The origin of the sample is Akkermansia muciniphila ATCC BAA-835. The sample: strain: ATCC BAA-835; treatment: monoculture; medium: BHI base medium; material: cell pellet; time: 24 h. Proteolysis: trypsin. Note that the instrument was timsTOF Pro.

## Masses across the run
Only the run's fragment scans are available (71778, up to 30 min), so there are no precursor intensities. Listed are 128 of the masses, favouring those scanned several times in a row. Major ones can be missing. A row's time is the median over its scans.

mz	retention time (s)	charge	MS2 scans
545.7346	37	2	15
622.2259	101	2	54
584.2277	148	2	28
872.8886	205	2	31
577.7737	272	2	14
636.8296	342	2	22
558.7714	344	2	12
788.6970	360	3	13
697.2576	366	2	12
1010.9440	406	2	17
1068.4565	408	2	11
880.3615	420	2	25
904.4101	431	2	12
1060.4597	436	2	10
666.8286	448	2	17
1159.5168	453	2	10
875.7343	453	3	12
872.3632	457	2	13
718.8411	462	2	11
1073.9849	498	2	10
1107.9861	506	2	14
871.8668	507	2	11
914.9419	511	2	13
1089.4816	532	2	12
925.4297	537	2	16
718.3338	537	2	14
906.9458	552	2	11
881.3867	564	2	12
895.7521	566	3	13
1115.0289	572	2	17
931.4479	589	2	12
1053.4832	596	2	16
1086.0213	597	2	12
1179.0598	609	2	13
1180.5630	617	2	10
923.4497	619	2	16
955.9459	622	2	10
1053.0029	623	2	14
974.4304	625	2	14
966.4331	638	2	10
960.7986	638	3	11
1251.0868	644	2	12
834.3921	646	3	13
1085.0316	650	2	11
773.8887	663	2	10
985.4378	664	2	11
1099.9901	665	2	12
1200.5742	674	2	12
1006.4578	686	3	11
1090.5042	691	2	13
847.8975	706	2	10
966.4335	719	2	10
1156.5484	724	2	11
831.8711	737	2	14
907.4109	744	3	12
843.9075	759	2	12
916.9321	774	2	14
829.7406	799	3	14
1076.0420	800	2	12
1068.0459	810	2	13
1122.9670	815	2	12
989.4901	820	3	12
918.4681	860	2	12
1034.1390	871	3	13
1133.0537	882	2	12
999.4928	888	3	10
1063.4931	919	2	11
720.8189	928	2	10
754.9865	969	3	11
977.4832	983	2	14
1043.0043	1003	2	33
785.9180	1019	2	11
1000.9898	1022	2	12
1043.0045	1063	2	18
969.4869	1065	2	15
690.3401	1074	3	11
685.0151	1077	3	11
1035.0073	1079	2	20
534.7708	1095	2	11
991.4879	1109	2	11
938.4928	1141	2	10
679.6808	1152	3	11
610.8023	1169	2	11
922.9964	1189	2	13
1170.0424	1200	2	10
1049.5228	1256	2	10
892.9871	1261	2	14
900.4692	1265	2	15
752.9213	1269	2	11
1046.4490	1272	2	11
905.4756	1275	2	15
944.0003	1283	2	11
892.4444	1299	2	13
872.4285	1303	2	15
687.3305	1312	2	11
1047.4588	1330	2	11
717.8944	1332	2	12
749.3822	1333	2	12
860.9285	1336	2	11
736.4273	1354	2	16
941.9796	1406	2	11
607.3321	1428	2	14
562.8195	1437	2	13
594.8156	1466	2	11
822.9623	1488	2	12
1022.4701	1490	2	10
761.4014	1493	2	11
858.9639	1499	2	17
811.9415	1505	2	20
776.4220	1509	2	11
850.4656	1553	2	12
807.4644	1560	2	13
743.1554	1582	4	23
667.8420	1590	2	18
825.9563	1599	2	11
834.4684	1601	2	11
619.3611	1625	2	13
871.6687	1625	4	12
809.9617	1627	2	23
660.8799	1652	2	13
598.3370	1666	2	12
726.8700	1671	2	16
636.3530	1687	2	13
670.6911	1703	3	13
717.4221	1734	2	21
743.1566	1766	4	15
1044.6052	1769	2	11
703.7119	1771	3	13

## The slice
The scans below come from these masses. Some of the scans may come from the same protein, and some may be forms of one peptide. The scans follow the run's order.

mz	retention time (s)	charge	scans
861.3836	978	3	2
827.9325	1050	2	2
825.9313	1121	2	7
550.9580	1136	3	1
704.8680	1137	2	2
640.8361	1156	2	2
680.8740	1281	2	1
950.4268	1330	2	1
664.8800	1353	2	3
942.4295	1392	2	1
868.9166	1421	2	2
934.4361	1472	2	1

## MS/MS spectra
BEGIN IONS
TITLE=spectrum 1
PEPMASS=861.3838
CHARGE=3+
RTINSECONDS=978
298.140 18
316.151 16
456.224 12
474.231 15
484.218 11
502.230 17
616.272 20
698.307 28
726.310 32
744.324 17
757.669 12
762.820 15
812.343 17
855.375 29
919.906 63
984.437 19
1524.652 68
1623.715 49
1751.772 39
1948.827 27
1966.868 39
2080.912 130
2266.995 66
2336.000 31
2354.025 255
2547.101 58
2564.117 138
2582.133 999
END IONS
Candidates:
  EVSWNQSQVEDC(+57.02)SHYVVLC(+57.02)SR	very strong, 99%
From: Nitroreductase (Amuc_2137, B2UPR8)
Peak annotations:
mz,ion
2582.133,prec
2354.025,y19
2080.912,y17
1524.652,y12
2266.995,y18
919.906,y15²⁺
1623.715,y13
1751.772,y14
1966.868,y16
726.310,b6-H2O
2336.000,y19-H2O
855.375,prec-H2O³⁺
698.307,y11²⁺
1948.827,b16
616.272,b5
298.140,b3-H2O
502.230,b4
744.324,b6
316.151,b3
474.231,a4
762.820,y12²⁺
484.218,b4-H2O

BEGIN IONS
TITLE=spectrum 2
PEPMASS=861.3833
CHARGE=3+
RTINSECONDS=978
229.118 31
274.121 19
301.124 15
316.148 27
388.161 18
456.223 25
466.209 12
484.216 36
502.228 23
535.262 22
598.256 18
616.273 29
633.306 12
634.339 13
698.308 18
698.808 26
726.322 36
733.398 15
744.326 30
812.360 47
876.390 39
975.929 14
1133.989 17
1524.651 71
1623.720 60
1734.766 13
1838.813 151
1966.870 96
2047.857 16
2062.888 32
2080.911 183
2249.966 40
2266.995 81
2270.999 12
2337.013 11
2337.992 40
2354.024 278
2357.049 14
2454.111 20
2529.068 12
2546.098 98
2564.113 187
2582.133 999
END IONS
Same precursor as scan 1 and at about the same time. Recurring here: that scan's b6, y11²⁺, y12, y13, y16, y17, y18 and y19.
Candidates:
  EVSWNQSQVEDC(+57.02)SHYVVLC(+57.02)SR	very strong, 99%
From: Nitroreductase (Amuc_2137, B2UPR8)
Peak annotations:
mz,ion
2582.133,prec
2354.024,y19
2080.911,y17
1838.813,y15
1966.870,y16
2266.995,y18
1524.651,y12
1623.720,y13
812.360,y13²⁺
2249.966,y18-NH3
876.390,y14²⁺
726.322,b6-H2O
484.216,b4-H2O
2062.888,y17-H2O
229.118,b2
744.326,b6
616.273,b5
316.148,b3
698.808,y11²⁺ 13C
502.228,b4
535.262,y4
274.121,internal-LC(+57.02)
598.256,b5-H2O
698.308,y11²⁺
388.161,internal-SWN
1133.989,y18²⁺
2047.857,b17
733.398,y6
1734.766,y14-NH3
634.339,y5
2337.013,y19-NH3

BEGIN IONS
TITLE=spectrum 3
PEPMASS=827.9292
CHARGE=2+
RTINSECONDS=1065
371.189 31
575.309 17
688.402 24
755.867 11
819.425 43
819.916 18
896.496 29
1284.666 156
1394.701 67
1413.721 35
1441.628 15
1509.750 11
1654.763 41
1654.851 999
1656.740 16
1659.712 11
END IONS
Candidates:
  LEQPTW(+3.99)HALAESLR	weak, 40%
From: Nitroreductase (Amuc_2137, B2UPR8), if the peptide is right
Peak annotations:
mz,ion
1654.851,prec
1284.666,y11
1394.701,y12-H2O
819.425,prec-NH3²⁺
371.189,b3
896.496,y8
688.402,y6
575.309,y5

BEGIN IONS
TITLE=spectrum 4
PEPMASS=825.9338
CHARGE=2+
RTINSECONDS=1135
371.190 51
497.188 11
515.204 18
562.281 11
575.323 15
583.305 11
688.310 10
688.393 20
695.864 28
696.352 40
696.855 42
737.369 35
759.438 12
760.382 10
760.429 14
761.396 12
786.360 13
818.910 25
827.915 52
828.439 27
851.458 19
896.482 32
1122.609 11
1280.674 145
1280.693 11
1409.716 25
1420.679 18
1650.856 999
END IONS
Candidates:
  LEQPTWHALAESLR	strong, 90%
From: Nitroreductase (Amuc_2137, B2UPR8)
Peak annotations:
mz,ion
1650.856,prec
1280.674,y11
371.190,b3
696.855,y12-NH3²⁺ 13C
696.352,y12-NH3²⁺
737.369,b6-H2O
896.482,y8
695.864,y12-H2O²⁺
688.393,y6
575.323,y5
759.438,y7
583.305,y10-H2O²⁺
760.382,y13-H2O²⁺

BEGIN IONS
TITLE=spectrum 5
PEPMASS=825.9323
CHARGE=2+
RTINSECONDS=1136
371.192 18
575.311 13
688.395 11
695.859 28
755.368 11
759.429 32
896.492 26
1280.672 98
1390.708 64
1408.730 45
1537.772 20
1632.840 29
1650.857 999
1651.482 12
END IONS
The same precursor as scan 4 and at about the same time. Recurring here: scan 4's b3, y5, y6, y7, y8 and y11.
Candidates:
  LEQPTWHALAESLR	very strong, 99%
From: Nitroreductase (Amuc_2137, B2UPR8)
Peak annotations:
mz,ion
1650.857,prec
1280.672,y11
1390.708,y12-H2O
1408.730,y12
759.429,y7
695.859,y12-H2O²⁺
896.492,y8
1537.772,y13
371.192,b3
575.311,y5
688.395,y6
755.368,b6

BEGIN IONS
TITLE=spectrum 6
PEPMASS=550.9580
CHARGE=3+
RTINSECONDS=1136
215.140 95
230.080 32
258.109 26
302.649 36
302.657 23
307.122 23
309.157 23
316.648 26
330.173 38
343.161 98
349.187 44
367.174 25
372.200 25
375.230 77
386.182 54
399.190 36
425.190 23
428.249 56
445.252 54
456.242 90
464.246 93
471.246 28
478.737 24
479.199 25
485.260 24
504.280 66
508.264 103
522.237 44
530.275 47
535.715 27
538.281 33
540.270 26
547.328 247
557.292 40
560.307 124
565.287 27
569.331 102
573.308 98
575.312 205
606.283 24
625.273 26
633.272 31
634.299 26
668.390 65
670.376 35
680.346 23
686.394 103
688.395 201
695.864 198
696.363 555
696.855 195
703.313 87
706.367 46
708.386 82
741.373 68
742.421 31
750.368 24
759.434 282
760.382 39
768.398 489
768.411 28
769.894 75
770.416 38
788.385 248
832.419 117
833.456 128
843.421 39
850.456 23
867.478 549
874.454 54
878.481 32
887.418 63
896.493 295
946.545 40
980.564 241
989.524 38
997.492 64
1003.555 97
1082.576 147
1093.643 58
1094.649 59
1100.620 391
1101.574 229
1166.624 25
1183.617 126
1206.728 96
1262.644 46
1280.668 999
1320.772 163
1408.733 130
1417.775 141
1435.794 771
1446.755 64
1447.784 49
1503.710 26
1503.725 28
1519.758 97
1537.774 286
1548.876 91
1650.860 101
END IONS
Same neutral mass as scan 4, at another charge and at about the same time. Shared peaks include that scan's y5, y6, y7, y8 and y11.
Candidates:
  LEQPTWHALAESLR	very strong, 99%
From: Nitroreductase (Amuc_2137, B2UPR8)
Peak annotations:
mz,ion
1280.668,y11
696.363,y12-NH3²⁺
896.493,y8
1537.774,y13
759.434,y7
575.312,y5
688.395,y6
695.864,y12-H2O²⁺
1082.576,y9
1408.733,y12
1183.617,y10
508.264,internal-WHAL
1650.860,prec
1519.758,y13-H2O
215.140,a2
375.230,y3
504.280,y4
530.275,b9-NH3²⁺
706.367,internal-PTWHAL
1262.644,y11-H2O
760.382,y13-H2O²⁺
670.376,y6-H2O
878.481,y8-H2O
742.421,y7-NH3
565.287,b10-H2O²⁺
425.190,internal-TWH
Looks chimeric with: TLDNILIVAHGNTLR, 3+, precursor 550.65. Ions: b5 557.292, y7 768.411, y8 867.478, y9 980.564, y10 1093.643, y11 1206.728, y12 1320.772, y13 1435.794, y14 1548.876

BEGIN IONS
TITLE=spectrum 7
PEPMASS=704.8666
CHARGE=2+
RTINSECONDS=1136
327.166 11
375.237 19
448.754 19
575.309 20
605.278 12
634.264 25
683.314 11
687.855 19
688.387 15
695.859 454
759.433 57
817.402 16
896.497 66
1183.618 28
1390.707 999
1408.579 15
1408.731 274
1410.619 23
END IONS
Compared with scan 5, this peptide measures about 242.13 Da lighter. Recurring here: scan 5's y5, y6, y7 and y8.
Candidates:
  QPTWHALAESLR	very strong, 99%
From: Nitroreductase (Amuc_2137, B2UPR8)
Peak annotations:
mz,ion
695.859,prec-H2O²⁺
1408.731,prec
896.497,y8
759.433,y7
1183.618,y10
575.309,y5
448.754,y8²⁺
375.237,y3
817.402,b7-NH3
688.387,y6
327.166,b3

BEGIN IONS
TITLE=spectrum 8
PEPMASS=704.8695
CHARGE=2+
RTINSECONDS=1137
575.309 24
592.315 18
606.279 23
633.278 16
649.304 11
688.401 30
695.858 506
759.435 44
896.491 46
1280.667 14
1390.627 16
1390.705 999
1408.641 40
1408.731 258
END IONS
Same precursor as scan 7 and at about the same time. The peaks in common include scan 7's y5, y6, y7 and y8.
Candidates:
  QPTWHALAESLR	very strong, 99%
From: Nitroreductase (Amuc_2137, B2UPR8)
Peak annotations:
mz,ion
695.858,prec-H2O²⁺
1408.731,prec
896.491,y8
759.435,y7
688.401,y6
575.309,y5
592.315,y10²⁺
633.278,b5-NH3
1280.667,y11

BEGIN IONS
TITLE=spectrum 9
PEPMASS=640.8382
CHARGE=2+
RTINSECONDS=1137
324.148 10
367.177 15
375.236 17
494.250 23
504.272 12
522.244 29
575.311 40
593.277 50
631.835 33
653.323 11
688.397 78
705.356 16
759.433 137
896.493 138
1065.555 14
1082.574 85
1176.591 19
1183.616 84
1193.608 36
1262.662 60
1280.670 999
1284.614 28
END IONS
Compared with scan 7, this peptide measures about 128.06 Da lighter. Shared peaks include scan 7's y3, y5, y6, y7, y8 and y10.
Candidates:
  PTWHALAESLR	very strong, 99%
From: Nitroreductase (Amuc_2137, B2UPR8)
Peak annotations:
mz,ion
1280.670,prec
896.493,y8
759.433,y7
1082.574,y9
1183.616,y10
688.397,y6
593.277,b5
575.311,y5
631.835,prec-H2O²⁺
522.244,b4
494.250,a4
375.236,y3
367.177,b3-H2O
1065.555,y9-NH3
504.272,y4

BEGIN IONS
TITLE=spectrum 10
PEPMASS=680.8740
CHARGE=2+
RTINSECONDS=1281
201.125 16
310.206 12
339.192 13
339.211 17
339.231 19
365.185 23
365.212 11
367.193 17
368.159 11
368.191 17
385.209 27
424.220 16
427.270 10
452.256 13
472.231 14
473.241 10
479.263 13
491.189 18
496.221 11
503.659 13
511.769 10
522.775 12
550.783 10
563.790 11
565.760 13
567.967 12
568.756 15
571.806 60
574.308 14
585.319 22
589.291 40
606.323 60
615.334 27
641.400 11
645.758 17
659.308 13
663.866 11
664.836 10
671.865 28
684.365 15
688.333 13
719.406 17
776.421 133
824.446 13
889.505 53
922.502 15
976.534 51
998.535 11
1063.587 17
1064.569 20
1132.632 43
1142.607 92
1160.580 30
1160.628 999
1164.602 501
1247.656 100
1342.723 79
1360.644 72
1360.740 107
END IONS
Candidates:
  LSPSSLGLQLW(+31.99)K	strong, 90%
From: Nitroreductase (Amuc_2137, B2UPR8)
Peak annotations:
mz,ion
1160.628,y10
776.421,y6
1360.740,prec
1247.656,y11
1142.607,y10-H2O
571.806,y10-H2O²⁺
606.323,y4
889.505,y7
976.534,y8
589.291,y4-NH3
671.865,prec-H2O²⁺
615.334,y11-H2O²⁺
385.209,b4
365.185,y2
585.319,b6
367.193,b4-H2O
719.406,y5
1063.587,y9
201.125,b2
472.231,b5

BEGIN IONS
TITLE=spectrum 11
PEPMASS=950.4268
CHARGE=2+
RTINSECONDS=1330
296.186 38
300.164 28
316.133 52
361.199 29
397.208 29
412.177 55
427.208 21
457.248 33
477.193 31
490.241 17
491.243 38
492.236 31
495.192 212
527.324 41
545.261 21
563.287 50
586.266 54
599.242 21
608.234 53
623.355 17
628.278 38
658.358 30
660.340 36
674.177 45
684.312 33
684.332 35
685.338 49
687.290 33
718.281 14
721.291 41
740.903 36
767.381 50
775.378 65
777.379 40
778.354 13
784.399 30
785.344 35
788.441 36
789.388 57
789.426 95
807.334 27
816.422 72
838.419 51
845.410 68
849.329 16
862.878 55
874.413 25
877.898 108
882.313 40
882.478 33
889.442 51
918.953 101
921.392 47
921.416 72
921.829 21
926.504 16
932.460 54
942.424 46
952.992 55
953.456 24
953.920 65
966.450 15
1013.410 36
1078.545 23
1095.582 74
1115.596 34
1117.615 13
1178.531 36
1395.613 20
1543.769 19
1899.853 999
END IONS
Candidates:
  M(+15.99)M(+15.99)ISPEQYIDGLEWR	strong, 90%
From: Nitroreductase (Amuc_2137, B2UPR8)
Peak annotations:
mz,ion
1899.853,prec
495.192,b4
775.378,y6
721.291,b6
660.340,y5
361.199,y2
490.241,y3

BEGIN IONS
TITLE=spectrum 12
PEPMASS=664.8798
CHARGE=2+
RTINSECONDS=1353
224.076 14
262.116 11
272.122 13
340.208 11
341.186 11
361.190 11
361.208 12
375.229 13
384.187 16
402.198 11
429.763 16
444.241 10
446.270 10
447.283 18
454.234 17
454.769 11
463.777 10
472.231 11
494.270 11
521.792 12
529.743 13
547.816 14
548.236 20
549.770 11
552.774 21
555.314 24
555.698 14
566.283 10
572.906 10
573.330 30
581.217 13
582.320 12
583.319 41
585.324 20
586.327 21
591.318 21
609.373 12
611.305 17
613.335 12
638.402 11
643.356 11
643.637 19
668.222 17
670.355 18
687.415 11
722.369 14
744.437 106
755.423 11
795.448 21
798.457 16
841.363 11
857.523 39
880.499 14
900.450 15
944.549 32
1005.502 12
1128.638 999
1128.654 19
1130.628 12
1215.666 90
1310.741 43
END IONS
Compared with scan 10, this peptide measures about 31.99 Da lighter. The peaks in common include scan 10's b5 and b6. Shifted by that mass: scan 10's y5 to 687.415, y6 to 744.437, y7 to 857.523, y8 to 944.549, y10 to 1128.638.
Candidates:
  LSPSSLGLQLWK	very strong, 99%
From: Nitroreductase (Amuc_2137, B2UPR8)
Peak annotations:
mz,ion
1128.638,y10
744.437,y6
1215.666,y11
857.523,y7
944.549,y8
555.314,internal-PSSLGL
585.324,b6
454.234,b5-H2O
272.122,internal-SPS
755.423,b8
472.231,b5
687.415,y5
446.270,y3
444.241,a5
463.777,y8-H2O²⁺

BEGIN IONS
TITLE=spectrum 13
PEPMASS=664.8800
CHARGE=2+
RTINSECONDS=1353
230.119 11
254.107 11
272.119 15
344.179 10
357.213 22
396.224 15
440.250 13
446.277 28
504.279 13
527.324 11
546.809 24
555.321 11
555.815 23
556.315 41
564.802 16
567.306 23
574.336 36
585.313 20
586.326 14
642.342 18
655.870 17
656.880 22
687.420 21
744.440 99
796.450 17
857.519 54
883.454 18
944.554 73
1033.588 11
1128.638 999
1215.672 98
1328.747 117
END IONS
The same precursor as scan 12 and at about the same time. The peaks in common include that scan's b6, y3, y5, y6, y7, y8, y10 and y11.
Candidates:
  LSPSSLGLQLWK	very strong, 99%
From: Nitroreductase (Amuc_2137, B2UPR8)
Peak annotations:
mz,ion
1128.638,y10
1328.747,prec
744.440,y6
1215.672,y11
944.554,y8
857.519,y7
556.315,y10-NH3²⁺
574.336,y4
446.277,y3
555.815,y10-H2O²⁺
567.306,b6-H2O
687.420,y5
585.313,b6
642.342,b7
655.870,prec-H2O²⁺

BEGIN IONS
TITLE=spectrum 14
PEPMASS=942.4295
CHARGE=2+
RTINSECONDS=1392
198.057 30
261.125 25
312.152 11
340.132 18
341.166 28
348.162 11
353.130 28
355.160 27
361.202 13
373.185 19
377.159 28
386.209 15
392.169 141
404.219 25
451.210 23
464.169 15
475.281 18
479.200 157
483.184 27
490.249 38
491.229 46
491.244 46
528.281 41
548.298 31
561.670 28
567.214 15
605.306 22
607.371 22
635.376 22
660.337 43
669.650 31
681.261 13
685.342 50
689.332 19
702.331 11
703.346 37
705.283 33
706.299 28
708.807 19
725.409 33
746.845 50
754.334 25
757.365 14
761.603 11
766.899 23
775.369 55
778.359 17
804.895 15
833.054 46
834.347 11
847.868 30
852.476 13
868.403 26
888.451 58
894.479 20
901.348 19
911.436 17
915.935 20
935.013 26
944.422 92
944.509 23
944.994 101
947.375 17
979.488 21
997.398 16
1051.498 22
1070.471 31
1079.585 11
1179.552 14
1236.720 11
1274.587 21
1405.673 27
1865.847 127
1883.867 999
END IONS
Compared with scan 11, the neutral mass is about 15.99 Da lighter. The peaks in common include scan 11's y2, y3, y5 and y6. Moved by the same mass: that scan's b4 to 479.200, b6 to 705.283.
Candidates:
  M(+15.99)MISPEQYIDGLEWR	moderate, 65%
  MM(+15.99)ISPEQYIDGLEWR	very weak, 25%
The site of the modification is ambiguous.
From: Nitroreductase (Amuc_2137, B2UPR8)
Peak annotations (top candidate):
mz,ion
1883.867,prec
479.200,b4
392.169,b3
888.451,y7
775.369,y6
746.845,y12²⁺
660.337,y5
490.249,y3
703.346,y11²⁺
705.283,b6
355.160,internal-PEQ
1405.673,y11
757.365,y6-H2O
361.202,y2

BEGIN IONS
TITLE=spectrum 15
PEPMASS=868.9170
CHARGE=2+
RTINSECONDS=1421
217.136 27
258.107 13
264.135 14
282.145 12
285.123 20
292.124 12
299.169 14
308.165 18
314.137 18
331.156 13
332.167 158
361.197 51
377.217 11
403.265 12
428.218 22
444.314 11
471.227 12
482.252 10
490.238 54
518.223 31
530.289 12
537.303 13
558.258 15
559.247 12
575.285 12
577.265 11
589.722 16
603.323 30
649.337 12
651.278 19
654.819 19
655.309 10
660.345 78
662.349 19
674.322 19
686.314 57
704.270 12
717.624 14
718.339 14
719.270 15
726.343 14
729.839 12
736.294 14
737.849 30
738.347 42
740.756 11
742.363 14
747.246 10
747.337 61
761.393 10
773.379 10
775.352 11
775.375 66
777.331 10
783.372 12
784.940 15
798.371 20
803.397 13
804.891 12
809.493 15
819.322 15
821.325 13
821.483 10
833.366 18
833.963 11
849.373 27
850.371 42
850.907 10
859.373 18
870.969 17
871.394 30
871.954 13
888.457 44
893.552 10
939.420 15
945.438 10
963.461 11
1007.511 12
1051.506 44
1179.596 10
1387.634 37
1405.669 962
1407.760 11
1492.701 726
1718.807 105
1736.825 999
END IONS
Against scan 11, this peptide measures about 163.02 Da lighter. Recurring here: that scan's y2, y3, y5 and y6. Shifted by that mass: that scan's b4 to 332.167 (b3 here), b6 to 558.258 (b5 here).
Candidates:
  MISPEQYIDGLEWR	very strong, 99%
From: Nitroreductase (Amuc_2137, B2UPR8)
Peak annotations:
mz,ion
1736.825,prec
1405.669,y11
1492.701,y12
332.167,b3
660.345,y5
775.375,y6
686.314,b6
490.238,y3
361.197,y2
888.457,y7
1051.506,y8
738.347,y12-NH3²⁺
518.223,internal-PEQY
737.849,y12-H2O²⁺
603.323,y4
217.136,a2
849.373,b7
654.819,y10²⁺
558.258,b5
258.107,internal-EQ
803.397,y13²⁺
945.438,b8-NH3
1179.596,y9

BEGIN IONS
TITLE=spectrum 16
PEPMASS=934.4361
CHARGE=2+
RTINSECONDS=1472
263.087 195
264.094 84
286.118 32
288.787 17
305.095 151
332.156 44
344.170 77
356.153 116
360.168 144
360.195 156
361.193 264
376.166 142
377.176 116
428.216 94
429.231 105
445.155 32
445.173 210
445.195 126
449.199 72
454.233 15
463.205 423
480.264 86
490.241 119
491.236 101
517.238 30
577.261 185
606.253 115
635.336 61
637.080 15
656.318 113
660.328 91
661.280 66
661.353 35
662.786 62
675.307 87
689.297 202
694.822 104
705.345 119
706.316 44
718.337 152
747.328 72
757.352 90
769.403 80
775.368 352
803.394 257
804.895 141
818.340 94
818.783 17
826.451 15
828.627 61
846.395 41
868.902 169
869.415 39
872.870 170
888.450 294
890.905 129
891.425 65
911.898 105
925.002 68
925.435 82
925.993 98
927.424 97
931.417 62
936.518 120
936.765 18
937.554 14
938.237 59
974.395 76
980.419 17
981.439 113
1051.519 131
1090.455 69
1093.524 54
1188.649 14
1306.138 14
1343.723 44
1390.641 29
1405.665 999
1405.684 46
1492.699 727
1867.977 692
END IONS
Relative to scan 11, the neutral mass is about 31.98 Da lighter. Shared peaks include that scan's y2, y3 and y6. Shifted by that mass: that scan's b4 to 463.205, b6 to 689.297.
Candidates:
  MMISPEQYIDGLEWR	very strong, 99%
From: Nitroreductase (Amuc_2137, B2UPR8)
Peak annotations:
mz,ion
1405.665,y11
1492.699,y12
463.205,b4
775.368,y6
888.450,y7
361.193,y2
803.394,y13²⁺
689.297,b6
263.087,b2
376.166,b3
1051.519,y8
445.195,b4-H2O
490.241,y3
694.822,y11-NH3²⁺
757.352,y6-H2O
925.435,prec-H2O²⁺
344.170,y2-NH3
449.199,internal-YIDG
980.419,b8

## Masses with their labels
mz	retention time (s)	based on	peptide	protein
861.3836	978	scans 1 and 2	EVSWNQSQVEDC(+57.02)SHYVVLC(+57.02)SR	Nitroreductase (B2UPR8)
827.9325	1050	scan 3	LEQPTW(+3.99)HALAESLR (only a guess)	Nitroreductase (B2UPR8), if the peptide is right
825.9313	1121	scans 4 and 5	LEQPTWHALAESLR	Nitroreductase (B2UPR8)
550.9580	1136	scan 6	LEQPTWHALAESLR	Nitroreductase (B2UPR8)
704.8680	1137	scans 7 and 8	QPTWHALAESLR	Nitroreductase (B2UPR8)
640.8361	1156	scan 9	PTWHALAESLR	Nitroreductase (B2UPR8)
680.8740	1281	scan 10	LSPSSLGLQLW(+31.99)K	Nitroreductase (B2UPR8)
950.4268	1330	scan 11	M(+15.99)M(+15.99)ISPEQYIDGLEWR	Nitroreductase (B2UPR8)
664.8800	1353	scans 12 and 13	LSPSSLGLQLWK	Nitroreductase (B2UPR8)
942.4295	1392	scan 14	M(+15.99)MISPEQYIDGLEWR (site uncertain)	Nitroreductase (B2UPR8)
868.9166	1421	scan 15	MISPEQYIDGLEWR	Nitroreductase (B2UPR8)
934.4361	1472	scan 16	MMISPEQYIDGLEWR	Nitroreductase (B2UPR8)

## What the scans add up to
- Scans 1, 2, 4, 5, 6, 7, 8, 9, 10, 11, 12, 13, 14, 15 and 16: 7 peptides of Nitroreductase (Amuc_2137, B2UPR8). These scans cover residues 1-15, 27-52 and 67-87 of its 215 residues. Scan 3 may belong here too.